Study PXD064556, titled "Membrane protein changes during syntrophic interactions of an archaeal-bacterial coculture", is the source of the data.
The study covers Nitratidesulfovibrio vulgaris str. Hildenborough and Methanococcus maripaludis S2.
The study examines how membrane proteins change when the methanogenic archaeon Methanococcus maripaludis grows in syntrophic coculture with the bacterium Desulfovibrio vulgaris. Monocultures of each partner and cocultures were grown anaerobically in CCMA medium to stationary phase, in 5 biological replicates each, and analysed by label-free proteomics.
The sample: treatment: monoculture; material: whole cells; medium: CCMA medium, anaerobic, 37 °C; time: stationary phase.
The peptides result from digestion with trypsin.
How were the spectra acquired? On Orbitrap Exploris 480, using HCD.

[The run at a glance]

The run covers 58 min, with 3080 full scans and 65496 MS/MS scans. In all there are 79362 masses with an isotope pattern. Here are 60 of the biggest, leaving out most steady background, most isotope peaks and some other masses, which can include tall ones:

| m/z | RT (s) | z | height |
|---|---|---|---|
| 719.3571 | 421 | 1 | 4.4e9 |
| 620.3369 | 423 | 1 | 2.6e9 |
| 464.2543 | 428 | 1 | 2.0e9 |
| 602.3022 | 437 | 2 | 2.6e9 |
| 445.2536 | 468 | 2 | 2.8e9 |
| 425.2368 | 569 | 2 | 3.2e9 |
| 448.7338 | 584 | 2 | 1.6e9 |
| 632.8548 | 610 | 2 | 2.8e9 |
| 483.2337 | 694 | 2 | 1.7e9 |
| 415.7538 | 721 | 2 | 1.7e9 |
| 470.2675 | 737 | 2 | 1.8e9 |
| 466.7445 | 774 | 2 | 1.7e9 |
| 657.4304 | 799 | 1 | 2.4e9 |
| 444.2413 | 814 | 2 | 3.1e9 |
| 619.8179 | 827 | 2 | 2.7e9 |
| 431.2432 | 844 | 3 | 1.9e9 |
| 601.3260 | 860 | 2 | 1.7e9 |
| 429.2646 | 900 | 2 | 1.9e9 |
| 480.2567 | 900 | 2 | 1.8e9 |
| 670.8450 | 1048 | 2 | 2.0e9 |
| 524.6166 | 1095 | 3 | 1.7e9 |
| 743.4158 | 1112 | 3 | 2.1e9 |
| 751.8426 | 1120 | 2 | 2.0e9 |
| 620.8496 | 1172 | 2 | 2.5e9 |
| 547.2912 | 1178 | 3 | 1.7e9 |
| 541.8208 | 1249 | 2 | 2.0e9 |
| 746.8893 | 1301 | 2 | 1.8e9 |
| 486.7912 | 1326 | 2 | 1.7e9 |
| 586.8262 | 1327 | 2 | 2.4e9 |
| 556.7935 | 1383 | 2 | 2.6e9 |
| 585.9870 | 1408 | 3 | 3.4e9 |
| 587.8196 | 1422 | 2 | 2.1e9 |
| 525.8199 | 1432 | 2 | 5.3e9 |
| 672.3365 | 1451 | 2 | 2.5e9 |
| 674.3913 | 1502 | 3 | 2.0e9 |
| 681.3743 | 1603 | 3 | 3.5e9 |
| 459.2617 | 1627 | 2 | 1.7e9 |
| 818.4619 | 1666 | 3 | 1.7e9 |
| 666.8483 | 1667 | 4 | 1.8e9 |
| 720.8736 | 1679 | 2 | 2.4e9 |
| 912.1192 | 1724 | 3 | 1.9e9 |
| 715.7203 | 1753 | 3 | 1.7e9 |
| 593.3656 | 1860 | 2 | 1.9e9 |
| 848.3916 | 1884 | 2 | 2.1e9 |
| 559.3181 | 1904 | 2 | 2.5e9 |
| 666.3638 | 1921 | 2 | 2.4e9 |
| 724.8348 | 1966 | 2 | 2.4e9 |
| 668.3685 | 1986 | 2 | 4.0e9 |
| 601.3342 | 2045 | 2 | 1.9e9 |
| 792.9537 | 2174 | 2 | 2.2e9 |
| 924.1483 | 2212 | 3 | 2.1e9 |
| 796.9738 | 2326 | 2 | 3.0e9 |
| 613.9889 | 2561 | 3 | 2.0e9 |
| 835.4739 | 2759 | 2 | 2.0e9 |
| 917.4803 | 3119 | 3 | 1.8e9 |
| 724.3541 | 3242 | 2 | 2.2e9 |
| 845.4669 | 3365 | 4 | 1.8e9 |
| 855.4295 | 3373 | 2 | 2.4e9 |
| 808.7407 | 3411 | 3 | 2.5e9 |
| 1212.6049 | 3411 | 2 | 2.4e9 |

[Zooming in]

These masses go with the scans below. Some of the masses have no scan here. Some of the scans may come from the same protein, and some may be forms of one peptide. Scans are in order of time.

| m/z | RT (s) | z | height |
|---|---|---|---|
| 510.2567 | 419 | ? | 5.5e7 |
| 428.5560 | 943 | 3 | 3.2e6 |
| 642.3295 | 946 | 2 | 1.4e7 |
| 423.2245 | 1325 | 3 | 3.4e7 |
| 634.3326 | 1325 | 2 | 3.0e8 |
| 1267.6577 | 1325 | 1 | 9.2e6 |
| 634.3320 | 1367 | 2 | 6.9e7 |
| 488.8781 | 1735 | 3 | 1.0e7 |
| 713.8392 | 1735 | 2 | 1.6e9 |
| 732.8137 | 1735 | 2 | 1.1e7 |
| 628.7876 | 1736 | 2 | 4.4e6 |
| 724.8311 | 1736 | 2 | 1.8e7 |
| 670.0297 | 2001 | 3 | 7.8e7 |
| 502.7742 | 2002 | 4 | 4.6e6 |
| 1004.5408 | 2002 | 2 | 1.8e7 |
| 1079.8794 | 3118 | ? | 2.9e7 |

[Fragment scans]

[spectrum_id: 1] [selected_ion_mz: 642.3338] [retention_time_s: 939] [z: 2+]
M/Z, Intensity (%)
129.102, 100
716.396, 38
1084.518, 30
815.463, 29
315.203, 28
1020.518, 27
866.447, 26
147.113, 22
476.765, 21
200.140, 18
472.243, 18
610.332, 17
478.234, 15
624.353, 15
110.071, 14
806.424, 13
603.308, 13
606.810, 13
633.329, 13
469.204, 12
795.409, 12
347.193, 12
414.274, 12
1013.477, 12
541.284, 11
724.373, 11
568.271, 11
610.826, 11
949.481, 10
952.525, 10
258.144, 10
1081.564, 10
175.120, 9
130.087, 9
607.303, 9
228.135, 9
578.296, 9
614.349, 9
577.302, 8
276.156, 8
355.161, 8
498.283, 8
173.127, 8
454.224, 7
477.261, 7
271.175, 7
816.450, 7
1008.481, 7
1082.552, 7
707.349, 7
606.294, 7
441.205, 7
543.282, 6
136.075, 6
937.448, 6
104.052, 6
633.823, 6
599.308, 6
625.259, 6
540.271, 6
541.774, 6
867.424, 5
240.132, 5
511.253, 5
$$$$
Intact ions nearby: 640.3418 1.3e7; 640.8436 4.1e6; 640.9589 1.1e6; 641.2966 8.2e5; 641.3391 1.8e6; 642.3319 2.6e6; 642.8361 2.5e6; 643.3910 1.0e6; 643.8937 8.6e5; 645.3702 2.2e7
Fragment matches: 147.113 = y1 +K, 276.156 = y2 +E, 347.193 = y3 +A, 478.234 = y4 +M, 577.302 = y5 +V, 724.373 = y6 +F, 795.409 = y7 +A, 866.447 = y8 +A, 1013.477 = y9 +M(+15.99), 1084.518 = y10 +A, 606.810 = y11^2 +K, 200.140 = b2 +AK, 271.175 = b3 +A, 707.349 = b7, 806.424 = b8 +V, 129.102 = y1-18, 130.087 = y1-17, 258.144 = y2-18, 949.481 = y9-64, 1020.518 = y10-64, 610.332 = prec-64^2, 633.329 = prec-18^2, 104.052 = imm(M)
Candidates, best first:
- AKAM(+15.99)AAFVMAEK, 0.99
Protein: F420-dependent methylenetetrahydromethanopterin dehydrogenase (mtd, Q6M099)

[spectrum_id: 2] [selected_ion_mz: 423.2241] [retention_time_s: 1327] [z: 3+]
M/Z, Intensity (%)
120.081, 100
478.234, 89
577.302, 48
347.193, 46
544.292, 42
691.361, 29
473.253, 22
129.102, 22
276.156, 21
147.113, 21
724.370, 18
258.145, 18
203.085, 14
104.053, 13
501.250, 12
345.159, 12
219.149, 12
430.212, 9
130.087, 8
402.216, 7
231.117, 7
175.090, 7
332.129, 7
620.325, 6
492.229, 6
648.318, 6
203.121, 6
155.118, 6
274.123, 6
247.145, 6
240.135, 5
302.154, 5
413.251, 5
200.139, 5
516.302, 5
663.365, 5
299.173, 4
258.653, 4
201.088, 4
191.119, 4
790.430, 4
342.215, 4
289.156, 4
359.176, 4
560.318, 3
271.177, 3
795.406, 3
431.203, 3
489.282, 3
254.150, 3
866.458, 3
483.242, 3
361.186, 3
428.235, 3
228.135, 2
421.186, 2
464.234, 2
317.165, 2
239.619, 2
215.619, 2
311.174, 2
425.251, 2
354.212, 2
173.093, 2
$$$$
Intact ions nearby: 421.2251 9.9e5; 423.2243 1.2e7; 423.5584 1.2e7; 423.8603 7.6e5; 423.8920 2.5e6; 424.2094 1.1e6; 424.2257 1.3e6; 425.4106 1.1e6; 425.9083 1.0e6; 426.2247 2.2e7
Compared with scan 1, this peptide measures about 16.00 Da lighter. Recurring here: that scan's b3, y1, y2, y3, y4, y5, y6 and y7. Moved by the same mass: that scan's b7 to 691.361, b8 to 790.430.
Fragment matches: 147.113 = y1 +K, 276.156 = y2 +E, 347.193 = y3 +A, 478.234 = y4 +M, 239.619 = y4^2, 577.302 = y5 +V, 289.156 = y5^2, 724.370 = y6 +F, 795.406 = y7 +A, 200.139 = b2 +AK, 271.177 = b3 +A, 402.216 = b4 +M, 473.253 = b5 +A, 544.292 = b6 +A, 691.361 = b7 +F, 790.430 = b8 +V, 129.102 = y1-18, 130.087 = y1-17, 258.145 = y2-18, 254.150 = b3-17, 663.365 = a7, 173.093 = AE-28 internal, 175.090 = AM-28 internal, 201.088 = AE internal, 203.085 = AM internal, 203.121 = VM-28 internal, 219.149 = FV-28 internal, 231.117 = VM internal, 247.145 = FV internal, 274.123 = AMA internal, 302.154 = VMA internal, 332.129 = MAE internal, 345.159 = AMAA internal, 104.053 = imm(M), 120.081 = imm(F)
Candidates, best first:
- AKAMAAFVMAEK, 0.99
Protein: F420-dependent methylenetetrahydromethanopterin dehydrogenase (mtd, Q6M099)

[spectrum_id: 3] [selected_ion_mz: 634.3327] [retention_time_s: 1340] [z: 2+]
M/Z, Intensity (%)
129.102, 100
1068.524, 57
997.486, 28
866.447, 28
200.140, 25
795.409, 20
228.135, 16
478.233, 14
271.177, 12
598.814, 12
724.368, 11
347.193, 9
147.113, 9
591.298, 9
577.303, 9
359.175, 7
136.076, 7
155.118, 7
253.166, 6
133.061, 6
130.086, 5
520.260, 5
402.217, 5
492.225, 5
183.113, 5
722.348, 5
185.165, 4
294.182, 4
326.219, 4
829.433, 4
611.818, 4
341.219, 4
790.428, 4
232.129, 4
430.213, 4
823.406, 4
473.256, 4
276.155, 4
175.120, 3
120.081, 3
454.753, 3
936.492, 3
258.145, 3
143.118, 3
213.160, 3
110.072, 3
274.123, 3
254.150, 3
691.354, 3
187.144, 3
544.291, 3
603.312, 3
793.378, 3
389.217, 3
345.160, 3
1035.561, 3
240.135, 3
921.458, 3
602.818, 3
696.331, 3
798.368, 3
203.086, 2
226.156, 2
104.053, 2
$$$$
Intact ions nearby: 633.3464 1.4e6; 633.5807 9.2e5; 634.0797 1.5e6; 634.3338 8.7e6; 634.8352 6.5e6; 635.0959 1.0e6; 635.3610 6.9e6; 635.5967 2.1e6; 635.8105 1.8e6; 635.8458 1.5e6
The same neutral mass as scan 2, at another charge and at about the same time. The peaks in common include that scan's b8, y1, y2, y3, y4, y5, y6 and y7.
Fragment matches: 147.113 = y1 +K, 276.155 = y2 +E, 347.193 = y3 +A, 478.233 = y4 +M, 577.303 = y5 +V, 724.368 = y6 +F, 795.409 = y7 +A, 866.447 = y8 +A, 997.486 = y9 +M, 1068.524 = y10 +A, 598.814 = y11^2 +K, 200.140 = b2 +AK, 271.177 = b3 +A, 402.217 = b4 +M, 473.256 = b5 +A, 544.291 = b6 +A, 691.354 = b7 +F, 790.428 = b8 +V, 129.102 = y1-18, 130.086 = y1-17, 258.145 = y2-18, 183.113 = b2-17, 253.166 = b3-18, 254.150 = b3-17, 203.086 = AM internal, 274.123 = AMA internal, 345.160 = AMAA internal, 389.217 = AAFV internal, 104.053 = imm(M), 120.081 = imm(F)
Candidates, best first:
- AKAMAAFVMAEK, 0.99
Protein: F420-dependent methylenetetrahydromethanopterin dehydrogenase (mtd, Q6M099)

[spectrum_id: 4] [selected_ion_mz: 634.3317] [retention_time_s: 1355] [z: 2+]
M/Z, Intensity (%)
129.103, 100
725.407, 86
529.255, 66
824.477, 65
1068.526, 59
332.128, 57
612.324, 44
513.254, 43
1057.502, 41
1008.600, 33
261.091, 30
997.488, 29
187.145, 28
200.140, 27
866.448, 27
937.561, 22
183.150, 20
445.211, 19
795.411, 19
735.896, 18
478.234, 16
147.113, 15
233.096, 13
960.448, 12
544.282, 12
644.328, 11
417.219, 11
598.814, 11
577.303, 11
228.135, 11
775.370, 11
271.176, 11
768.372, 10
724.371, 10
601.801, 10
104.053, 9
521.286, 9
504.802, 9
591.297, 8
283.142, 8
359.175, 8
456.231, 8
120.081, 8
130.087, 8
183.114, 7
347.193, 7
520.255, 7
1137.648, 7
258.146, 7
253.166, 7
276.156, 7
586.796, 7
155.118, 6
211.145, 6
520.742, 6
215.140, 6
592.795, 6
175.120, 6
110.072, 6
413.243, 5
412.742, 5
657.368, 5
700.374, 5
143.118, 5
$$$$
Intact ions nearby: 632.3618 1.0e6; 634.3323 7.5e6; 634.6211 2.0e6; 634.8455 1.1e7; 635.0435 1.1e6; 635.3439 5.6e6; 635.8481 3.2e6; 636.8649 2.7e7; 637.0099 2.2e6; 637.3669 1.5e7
Same neutral mass as scan 2, in a different charge state and at about the same time. Recurring here: scan 2's b3, y1, y2, y3, y4, y5, y6 and y7.
Fragment matches: 147.113 = y1 +K, 276.156 = y2 +E, 347.193 = y3 +A, 478.234 = y4 +M, 577.303 = y5 +V, 724.371 = y6 +F, 795.411 = y7 +A, 866.448 = y8 +A, 997.488 = y9 +M, 1068.526 = y10 +A, 598.814 = y11^2 +K, 200.140 = b2 +AK, 271.176 = b3 +A, 129.103 = y1-18, 130.087 = y1-17, 258.146 = y2-18, 183.114 = b2-17, 253.166 = b3-18, 456.231 = b5-17, 332.128 = MAE internal, 104.053 = imm(M), 120.081 = imm(F)
Candidates, best first:
- AKAMAAFVMAEK, 0.99
Protein: F420-dependent methylenetetrahydromethanopterin dehydrogenase (mtd, Q6M099)

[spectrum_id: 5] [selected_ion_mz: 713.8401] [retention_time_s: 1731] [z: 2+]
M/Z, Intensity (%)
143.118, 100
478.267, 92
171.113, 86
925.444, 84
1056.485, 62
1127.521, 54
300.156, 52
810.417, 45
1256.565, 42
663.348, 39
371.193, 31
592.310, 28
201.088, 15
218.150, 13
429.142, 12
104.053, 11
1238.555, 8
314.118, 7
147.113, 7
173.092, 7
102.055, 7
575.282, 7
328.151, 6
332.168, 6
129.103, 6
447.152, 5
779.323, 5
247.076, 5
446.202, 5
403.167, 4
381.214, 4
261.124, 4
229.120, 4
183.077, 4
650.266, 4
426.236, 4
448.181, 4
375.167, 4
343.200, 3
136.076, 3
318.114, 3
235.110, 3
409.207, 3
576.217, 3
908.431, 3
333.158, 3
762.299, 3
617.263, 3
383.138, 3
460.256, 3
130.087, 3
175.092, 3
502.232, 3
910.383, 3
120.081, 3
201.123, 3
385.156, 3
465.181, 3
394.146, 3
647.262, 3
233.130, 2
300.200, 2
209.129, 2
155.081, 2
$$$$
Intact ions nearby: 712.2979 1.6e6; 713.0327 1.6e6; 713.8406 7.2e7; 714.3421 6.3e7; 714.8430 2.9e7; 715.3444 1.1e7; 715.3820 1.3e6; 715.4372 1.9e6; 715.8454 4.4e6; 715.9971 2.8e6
Fragment matches: 147.113 = y1 +K, 218.150 = y2 +A, 381.214 = y3 +Y, 478.267 = y4 +P, 592.310 = y5 +N, 663.348 = y6 +A, 810.417 = y7 +F, 925.444 = y8 +D, 1056.485 = y9 +M, 1127.521 = y10 +A, 1256.565 = y11 +E, 171.113 = b2 +AV, 300.156 = b3 +E, 371.193 = b4 +A, 502.232 = b5 +M, 617.263 = b6 +D, 129.103 = y1-18, 130.087 = y1-17, 201.123 = y2-17, 460.256 = y4-18, 575.282 = y5-17, 1238.555 = y11-18, 143.118 = a2, 343.200 = a4, 173.092 = EA-28 internal, 183.077 = EA-18 internal, 201.088 = EA internal, 229.120 = VE internal, 233.130 = PY-28 internal, 235.110 = YA internal, 247.076 = MD internal, 261.124 = PY internal, 318.114 = AMD internal, 333.158 = FAN internal, 375.167 = NPY internal, 394.146 = MDF internal, 446.202 = ANPY internal, 447.152 = EAMD internal, 448.181 = DFAN internal, 465.181 = AMDF internal, 102.055 = imm(E), 104.053 = imm(M), 120.081 = imm(F), 136.076 = imm(Y)
Candidates, best first:
- AVEAMDFANPYAK, 0.99
Protein: F420-dependent methylenetetrahydromethanopterin dehydrogenase (mtd, Q6M099)

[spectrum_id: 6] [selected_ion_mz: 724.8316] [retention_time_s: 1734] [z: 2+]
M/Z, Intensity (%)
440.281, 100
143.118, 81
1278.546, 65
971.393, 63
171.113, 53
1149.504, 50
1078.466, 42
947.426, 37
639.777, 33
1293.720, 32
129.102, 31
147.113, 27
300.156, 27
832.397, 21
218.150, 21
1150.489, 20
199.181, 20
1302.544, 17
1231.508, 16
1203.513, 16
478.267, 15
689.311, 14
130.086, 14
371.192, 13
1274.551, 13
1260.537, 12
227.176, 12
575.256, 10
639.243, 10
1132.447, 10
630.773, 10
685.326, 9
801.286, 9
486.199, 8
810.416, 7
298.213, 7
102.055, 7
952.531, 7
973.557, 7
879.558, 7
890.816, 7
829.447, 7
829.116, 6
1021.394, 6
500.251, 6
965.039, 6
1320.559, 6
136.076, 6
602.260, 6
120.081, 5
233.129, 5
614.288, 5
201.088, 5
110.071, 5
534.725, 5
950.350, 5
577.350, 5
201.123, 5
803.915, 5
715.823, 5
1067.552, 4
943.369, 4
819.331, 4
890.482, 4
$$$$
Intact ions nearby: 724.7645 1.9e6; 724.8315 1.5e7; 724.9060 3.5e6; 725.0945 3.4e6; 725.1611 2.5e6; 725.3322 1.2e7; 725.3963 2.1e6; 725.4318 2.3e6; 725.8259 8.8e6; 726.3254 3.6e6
Compared with scan 5, the neutral mass is about 21.98 Da heavier. Recurring here: scan 5's b2, b3, b4, y1, y2, y4 and y7. Shifted by that mass: scan 5's b6 to 639.243, y8 to 947.426, y9 to 1078.466, y10 to 1149.504, y11 to 1278.546.
Fragment matches: 147.113 = y1 +K, 218.150 = y2 +A, 478.267 = y4 +PY, 810.416 = y7 +FAN, 947.426 = y8 +D(+21.98), 1078.466 = y9 +M, 1149.504 = y10 +A, 575.256 = y10^2, 1278.546 = y11 +E, 639.777 = y11^2, 689.311 = y12^2 +V, 171.113 = b2 +AV, 300.156 = b3 +E, 371.192 = b4 +A, 639.243 = b6 +MD(+21.98), 971.393 = b9 +FAN, 1231.508 = b11 +PY, 1302.544 = b12 +A, 129.102 = y1-18, 130.086 = y1-17, 201.123 = y2-17, 1260.537 = y11-18, 630.773 = y11-18^2, 143.118 = a2, 1203.513 = a11, 1274.551 = a12, 715.823 = prec-18^2, 201.088 = EA internal, 102.055 = imm(E), 120.081 = imm(F), 136.076 = imm(Y)
Candidates, best first:
- AVEAMDFANPYAK with a sodium ion in place of a proton (+21.982 Da); the site is not settled, 0.90
Protein: F420-dependent methylenetetrahydromethanopterin dehydrogenase (mtd, Q6M099)

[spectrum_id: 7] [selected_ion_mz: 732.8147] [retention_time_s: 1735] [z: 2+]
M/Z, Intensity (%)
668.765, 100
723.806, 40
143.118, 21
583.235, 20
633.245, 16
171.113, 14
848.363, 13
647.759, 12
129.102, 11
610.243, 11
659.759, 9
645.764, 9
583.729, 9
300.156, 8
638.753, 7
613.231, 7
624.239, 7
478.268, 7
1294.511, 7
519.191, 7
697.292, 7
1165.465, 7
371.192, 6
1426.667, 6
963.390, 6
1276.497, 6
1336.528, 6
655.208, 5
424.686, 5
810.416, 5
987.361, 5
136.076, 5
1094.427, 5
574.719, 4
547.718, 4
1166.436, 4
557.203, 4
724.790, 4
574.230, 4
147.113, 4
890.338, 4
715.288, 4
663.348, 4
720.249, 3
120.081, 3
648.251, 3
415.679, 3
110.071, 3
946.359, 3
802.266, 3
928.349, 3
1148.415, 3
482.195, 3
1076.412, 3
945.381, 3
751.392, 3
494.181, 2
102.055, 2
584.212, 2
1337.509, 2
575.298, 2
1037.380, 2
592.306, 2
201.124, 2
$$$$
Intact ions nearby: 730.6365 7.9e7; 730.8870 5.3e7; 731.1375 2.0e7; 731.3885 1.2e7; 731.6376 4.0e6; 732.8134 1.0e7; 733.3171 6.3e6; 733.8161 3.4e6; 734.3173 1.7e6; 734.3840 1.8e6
Compared with scan 5, this peptide measures about 37.95 Da heavier. Recurring here: scan 5's b2, b3, b4, y1, y4, y5, y6 and y7. Shifted by that mass: that scan's b6 to 655.208, y8 to 963.390, y9 to 1094.427, y10 to 1165.465, y11 to 1294.511.
Fragment matches: 147.113 = y1 +K, 478.268 = y4 +PYA, 592.306 = y5 +N, 663.348 = y6 +A, 810.416 = y7 +F, 963.390 = y8 +D(+37.95), 482.195 = y8^2, 1094.427 = y9 +M, 547.718 = y9^2, 1165.465 = y10 +A, 583.235 = y10^2, 1294.511 = y11 +E, 647.759 = y11^2, 697.292 = y12^2 +V, 171.113 = b2 +AV, 300.156 = b3 +E, 371.192 = b4 +A, 655.208 = b6 +MD(+37.95), 987.361 = b9 +FAN, 129.102 = y1-18, 201.124 = y2-17, 945.381 = y8-18, 946.359 = y8-17, 1076.412 = y9-18, 574.230 = y10-18^2, 574.719 = y10-17^2, 1276.497 = y11-18, 638.753 = y11-18^2, 143.118 = a2, 723.806 = prec-18^2, 102.055 = imm(E), 120.081 = imm(F), 136.076 = imm(Y)
Candidates, best first:
- AVEAMDFANPYAK with a calcium ion in place of two protons (+37.947 Da) (unlocalised), 0.90
Protein: F420-dependent methylenetetrahydromethanopterin dehydrogenase (mtd, Q6M099)

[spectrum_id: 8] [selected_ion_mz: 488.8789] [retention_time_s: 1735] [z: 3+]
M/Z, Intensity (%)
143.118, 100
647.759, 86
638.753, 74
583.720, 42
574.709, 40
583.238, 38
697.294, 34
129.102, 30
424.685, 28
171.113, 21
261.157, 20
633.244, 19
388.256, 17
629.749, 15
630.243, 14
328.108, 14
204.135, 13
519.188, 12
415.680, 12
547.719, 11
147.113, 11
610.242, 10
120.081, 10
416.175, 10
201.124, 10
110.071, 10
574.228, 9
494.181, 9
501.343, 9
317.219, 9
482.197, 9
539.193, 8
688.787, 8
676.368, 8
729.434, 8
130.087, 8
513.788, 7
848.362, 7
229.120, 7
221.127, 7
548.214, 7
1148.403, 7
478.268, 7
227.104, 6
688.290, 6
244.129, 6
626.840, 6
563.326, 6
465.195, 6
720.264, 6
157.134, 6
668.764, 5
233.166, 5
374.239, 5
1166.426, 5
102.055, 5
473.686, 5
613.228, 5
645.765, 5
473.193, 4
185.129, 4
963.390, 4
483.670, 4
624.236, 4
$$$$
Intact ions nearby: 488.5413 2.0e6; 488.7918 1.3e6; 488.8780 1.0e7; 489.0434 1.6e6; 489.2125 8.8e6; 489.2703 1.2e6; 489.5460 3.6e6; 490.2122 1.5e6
Same neutral mass and time as scan 7, whose b2, y4, y8, y8^2, y9^2, y10^2, y11^2 and y12^2 are here too. So this is probably the same peptide, although on its own this scan gives no match.
Fragment matches: none
Candidates, best first: no confident match

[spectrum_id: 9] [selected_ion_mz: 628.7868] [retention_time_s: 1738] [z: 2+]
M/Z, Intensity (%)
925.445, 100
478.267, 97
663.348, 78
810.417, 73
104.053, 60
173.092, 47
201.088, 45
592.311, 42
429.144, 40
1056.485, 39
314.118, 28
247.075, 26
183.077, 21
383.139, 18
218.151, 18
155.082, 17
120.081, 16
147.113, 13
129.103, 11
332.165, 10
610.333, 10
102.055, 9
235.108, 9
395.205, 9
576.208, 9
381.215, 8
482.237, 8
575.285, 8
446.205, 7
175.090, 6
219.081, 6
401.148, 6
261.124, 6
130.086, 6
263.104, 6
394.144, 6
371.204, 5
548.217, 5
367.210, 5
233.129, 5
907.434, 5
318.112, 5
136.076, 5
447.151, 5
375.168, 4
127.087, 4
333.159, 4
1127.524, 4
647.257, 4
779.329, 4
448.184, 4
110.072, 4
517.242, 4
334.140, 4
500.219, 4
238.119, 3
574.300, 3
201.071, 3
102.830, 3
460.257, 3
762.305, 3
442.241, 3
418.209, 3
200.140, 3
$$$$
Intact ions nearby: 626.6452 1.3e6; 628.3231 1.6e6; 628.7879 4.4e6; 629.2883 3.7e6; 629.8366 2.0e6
Against scan 5, this peptide measures about 170.11 Da lighter. The two peak together, so the shorter may have broken off the longer in the ion source. The peaks in common include scan 5's y3, y4, y5, y6, y7, y8, y9 and y10. Moved by the same mass: scan 5's b4 to 201.088 (b2 here).
Fragment matches: 147.113 = y1 +K, 218.151 = y2 +A, 381.215 = y3 +Y, 478.267 = y4 +P, 592.311 = y5 +N, 663.348 = y6 +A, 810.417 = y7 +F, 925.445 = y8 +D, 1056.485 = y9 +M, 1127.524 = y10 +A, 201.088 = b2 +EA, 129.103 = y1-18, 130.086 = y1-17, 200.140 = y2-18, 460.257 = y4-18, 575.285 = y5-17, 907.434 = y8-18, 183.077 = b2-18, 314.118 = b3-18, 429.144 = b4-18, 647.257 = b6-18, 102.055 = a1, 173.092 = a2, 219.081 = MD-28 internal, 233.129 = PY-28 internal, 235.108 = YA internal, 247.075 = MD internal, 261.124 = PY internal, 263.104 = DF internal, 318.112 = AMD internal, 333.159 = FAN internal, 334.140 = DFA internal, 375.168 = NPY internal, 394.144 = MDF internal, 446.205 = ANPY internal, 448.184 = DFAN internal, 104.053 = imm(M), 120.081 = imm(F), 136.076 = imm(Y)
Candidates, best first:
- EAMDFANPYAK, 0.99
Protein: F420-dependent methylenetetrahydromethanopterin dehydrogenase (mtd, Q6M099)

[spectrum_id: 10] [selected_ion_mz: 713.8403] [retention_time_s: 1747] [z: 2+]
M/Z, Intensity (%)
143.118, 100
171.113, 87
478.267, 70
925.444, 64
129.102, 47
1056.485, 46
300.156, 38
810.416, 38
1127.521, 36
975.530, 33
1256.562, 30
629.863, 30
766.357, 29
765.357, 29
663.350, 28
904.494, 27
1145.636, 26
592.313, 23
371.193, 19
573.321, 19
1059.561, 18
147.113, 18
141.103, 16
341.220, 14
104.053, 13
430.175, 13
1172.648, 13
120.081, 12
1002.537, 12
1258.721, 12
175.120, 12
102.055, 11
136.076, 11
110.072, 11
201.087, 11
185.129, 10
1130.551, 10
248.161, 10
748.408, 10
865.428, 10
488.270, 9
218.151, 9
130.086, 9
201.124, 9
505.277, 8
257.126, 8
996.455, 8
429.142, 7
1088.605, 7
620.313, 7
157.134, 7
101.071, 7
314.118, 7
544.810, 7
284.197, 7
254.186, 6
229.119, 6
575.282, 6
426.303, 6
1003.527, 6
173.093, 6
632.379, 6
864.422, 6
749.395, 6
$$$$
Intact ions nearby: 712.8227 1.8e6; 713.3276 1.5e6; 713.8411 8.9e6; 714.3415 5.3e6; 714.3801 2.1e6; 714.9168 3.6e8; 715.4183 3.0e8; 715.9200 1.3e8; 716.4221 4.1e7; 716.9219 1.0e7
The same precursor as scan 5 and at about the same time. Recurring here: that scan's y4, y5, y6, y7, y8, y9, y10 and y11.
Fragment matches: 147.113 = y1 +K, 218.151 = y2 +A, 478.267 = y4 +PY, 592.313 = y5 +N, 663.350 = y6 +A, 810.416 = y7 +F, 925.444 = y8 +D, 1056.485 = y9 +M, 1127.521 = y10 +A, 1256.562 = y11 +E, 171.113 = b2 +AV, 300.156 = b3 +E, 371.193 = b4 +A, 129.102 = y1-18, 130.086 = y1-17, 201.124 = y2-17, 575.282 = y5-17, 143.118 = a2, 173.093 = EA-28 internal, 201.087 = EA internal, 229.119 = VE internal, 102.055 = imm(E), 104.053 = imm(M), 120.081 = imm(F), 136.076 = imm(Y)
Candidates, best first:
- AVEAMDFANPYAK, 0.99
Protein: F420-dependent methylenetetrahydromethanopterin dehydrogenase (mtd, Q6M099)

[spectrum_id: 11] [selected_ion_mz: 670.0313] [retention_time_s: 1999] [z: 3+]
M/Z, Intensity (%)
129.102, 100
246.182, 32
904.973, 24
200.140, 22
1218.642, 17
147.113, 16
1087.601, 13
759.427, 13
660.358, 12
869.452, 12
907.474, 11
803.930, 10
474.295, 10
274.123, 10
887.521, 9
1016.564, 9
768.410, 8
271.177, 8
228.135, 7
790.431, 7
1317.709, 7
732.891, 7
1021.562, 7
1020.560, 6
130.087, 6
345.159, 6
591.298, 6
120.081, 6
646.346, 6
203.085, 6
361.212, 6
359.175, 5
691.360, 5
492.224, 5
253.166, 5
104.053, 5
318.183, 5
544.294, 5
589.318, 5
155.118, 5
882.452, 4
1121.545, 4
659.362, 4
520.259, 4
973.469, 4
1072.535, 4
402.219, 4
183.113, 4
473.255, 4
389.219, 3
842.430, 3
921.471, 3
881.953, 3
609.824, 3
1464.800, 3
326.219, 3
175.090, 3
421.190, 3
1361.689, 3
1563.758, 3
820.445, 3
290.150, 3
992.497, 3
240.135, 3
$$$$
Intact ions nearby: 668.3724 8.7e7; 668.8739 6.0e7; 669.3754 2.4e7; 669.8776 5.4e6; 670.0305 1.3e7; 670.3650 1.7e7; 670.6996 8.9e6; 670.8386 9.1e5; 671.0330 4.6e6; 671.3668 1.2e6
Relative to scan 3, the neutral mass is about 740.42 Da heavier. Recurring here: that scan's b2, b3, b4, b5, b6, b7, b8 and y1. Moved by the same mass: that scan's y2 to 1016.564 (y9 here), y3 to 1087.601 (y10 here), y4 to 1218.642 (y11 here), y5 to 1317.709 (y12 here).
Fragment matches: 147.113 = y1 +K, 246.182 = y2 +V, 361.212 = y3 +D, 474.295 = y4 +I, 589.318 = y5 +D, 660.358 = y6 +A, 759.427 = y7 +V, 887.521 = y8 +K, 1016.564 = y9 +E, 1087.601 = y10 +A, 1218.642 = y11 +M, 609.824 = y11^2, 1317.709 = y12 +V, 659.362 = y12^2, 732.891 = y13^2 +F, 768.410 = y14^2 +A, 803.930 = y15^2 +A, 869.452 = y16^2 +M, 904.973 = y17^2 +A, 646.346 = y18^3 +K, 200.140 = b2 +AK, 271.177 = b3 +A, 402.219 = b4 +M, 473.255 = b5 +A, 544.294 = b6 +A, 691.360 = b7 +F, 790.431 = b8 +V, 921.471 = b9 +M, 1121.545 = b11 +AE, 881.953 = b17^2, 129.102 = y1-18, 130.087 = y1-17, 183.113 = b2-17, 253.166 = b3-18, 175.090 = AM-28 internal, 203.085 = AM internal, 274.123 = AMA internal, 290.150 = AAF internal, 318.183 = AFV internal, 345.159 = AMAA internal, 389.219 = AAFV internal, 421.190 = MAAF internal, 104.053 = imm(M), 120.081 = imm(F), 882.452 = b17^2+i
Candidates, best first:
- AKAMAAFVMAEKVADIDVK, 0.99
Protein: F420-dependent methylenetetrahydromethanopterin dehydrogenase (mtd, Q6M099)

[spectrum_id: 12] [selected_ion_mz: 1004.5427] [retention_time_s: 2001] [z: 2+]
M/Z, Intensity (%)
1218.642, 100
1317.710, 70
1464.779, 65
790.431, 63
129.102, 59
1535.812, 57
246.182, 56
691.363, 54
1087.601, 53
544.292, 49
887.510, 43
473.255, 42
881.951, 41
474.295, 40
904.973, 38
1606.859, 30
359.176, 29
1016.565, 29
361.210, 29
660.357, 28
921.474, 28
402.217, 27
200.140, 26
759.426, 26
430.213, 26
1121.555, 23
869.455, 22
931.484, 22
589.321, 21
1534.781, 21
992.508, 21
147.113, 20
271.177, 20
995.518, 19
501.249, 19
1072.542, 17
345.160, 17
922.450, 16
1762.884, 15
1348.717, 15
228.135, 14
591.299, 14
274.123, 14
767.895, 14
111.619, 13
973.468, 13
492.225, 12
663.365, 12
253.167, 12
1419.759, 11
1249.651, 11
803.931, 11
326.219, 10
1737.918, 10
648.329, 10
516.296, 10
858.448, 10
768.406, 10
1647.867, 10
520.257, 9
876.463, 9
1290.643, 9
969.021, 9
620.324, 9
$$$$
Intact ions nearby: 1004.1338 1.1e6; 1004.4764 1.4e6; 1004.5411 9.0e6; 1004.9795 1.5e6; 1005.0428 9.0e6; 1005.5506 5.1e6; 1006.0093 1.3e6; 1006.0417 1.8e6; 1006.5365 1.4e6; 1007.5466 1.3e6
The same neutral mass as scan 11, in a different charge state and at about the same time. Shared peaks include scan 11's y9, y10, y11, y12, y14^2, y15^2, y16^2 and y17^2.
Fragment matches: 147.113 = y1 +K, 246.182 = y2 +V, 361.210 = y3 +D, 474.295 = y4 +I, 589.321 = y5 +D, 660.357 = y6 +A, 759.426 = y7 +V, 1016.565 = y9 +EK, 1087.601 = y10 +A, 1218.642 = y11 +M, 1317.710 = y12 +V, 1464.779 = y13 +F, 1535.812 = y14 +A, 768.406 = y14^2, 1606.859 = y15 +A, 803.931 = y15^2, 869.455 = y16^2 +M, 904.973 = y17^2 +A, 969.021 = y18^2 +K, 200.140 = b2 +AK, 271.177 = b3 +A, 402.217 = b4 +M, 473.255 = b5 +A, 544.292 = b6 +A, 691.363 = b7 +F, 790.431 = b8 +V, 921.474 = b9 +M, 992.508 = b10 +A, 1121.555 = b11 +E, 1249.651 = b12 +K, 1348.717 = b13 +V, 1419.759 = b14 +A, 1534.781 = b15 +D, 767.895 = b15^2, 1647.867 = b16 +I, 1762.884 = b17 +D, 881.951 = b17^2, 931.484 = b18^2 +V, 129.102 = y1-18, 253.167 = b3-18, 516.296 = a6, 663.365 = a7, 274.123 = AMA internal, 345.160 = AMAA internal
Candidates, best first:
- AKAMAAFVMAEKVADIDVK, 0.99
Protein: F420-dependent methylenetetrahydromethanopterin dehydrogenase (mtd, Q6M099)

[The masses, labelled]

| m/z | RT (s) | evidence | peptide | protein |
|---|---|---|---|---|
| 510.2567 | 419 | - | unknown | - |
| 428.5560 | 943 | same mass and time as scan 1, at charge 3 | AKAM(+15.99)AAFVMAEK | mtd |
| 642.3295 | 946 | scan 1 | AKAM(+15.99)AAFVMAEK | mtd |
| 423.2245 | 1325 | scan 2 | AKAMAAFVMAEK | mtd |
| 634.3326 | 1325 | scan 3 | AKAMAAFVMAEK | mtd |
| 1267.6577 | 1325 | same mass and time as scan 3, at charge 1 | AKAMAAFVMAEK | mtd |
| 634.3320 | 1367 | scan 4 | AKAMAAFVMAEK | mtd |
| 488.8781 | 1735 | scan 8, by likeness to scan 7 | AVEAMDFANPYAK with a calcium ion in place of two protons (+37.947 Da) (unlocalised) | mtd |
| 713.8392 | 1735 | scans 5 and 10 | AVEAMDFANPYAK | mtd |
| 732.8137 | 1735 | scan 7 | AVEAMDFANPYAK plus a calcium ion in place of two protons (+37.947 Da), site not determined | mtd |
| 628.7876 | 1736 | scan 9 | EAMDFANPYAK | mtd |
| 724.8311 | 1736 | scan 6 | AVEAMDFANPYAK and a sodium ion in place of a proton (+21.982 Da), position not fixed by the fragments | mtd |
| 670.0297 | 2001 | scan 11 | AKAMAAFVMAEKVADIDVK | mtd |
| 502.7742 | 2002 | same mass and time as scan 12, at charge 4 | AKAMAAFVMAEKVADIDVK | mtd |
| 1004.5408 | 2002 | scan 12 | AKAMAAFVMAEKVADIDVK | mtd |
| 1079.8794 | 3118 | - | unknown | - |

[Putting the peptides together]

- Scans 1, 2, 3, 4, 5, 6, 7, 9, 10, 11 and 12: 4 peptides of F420-dependent methylenetetrahydromethanopterin dehydrogenase (mtd, Q6M099). These scans cover residues 182-213 of its 277 residues.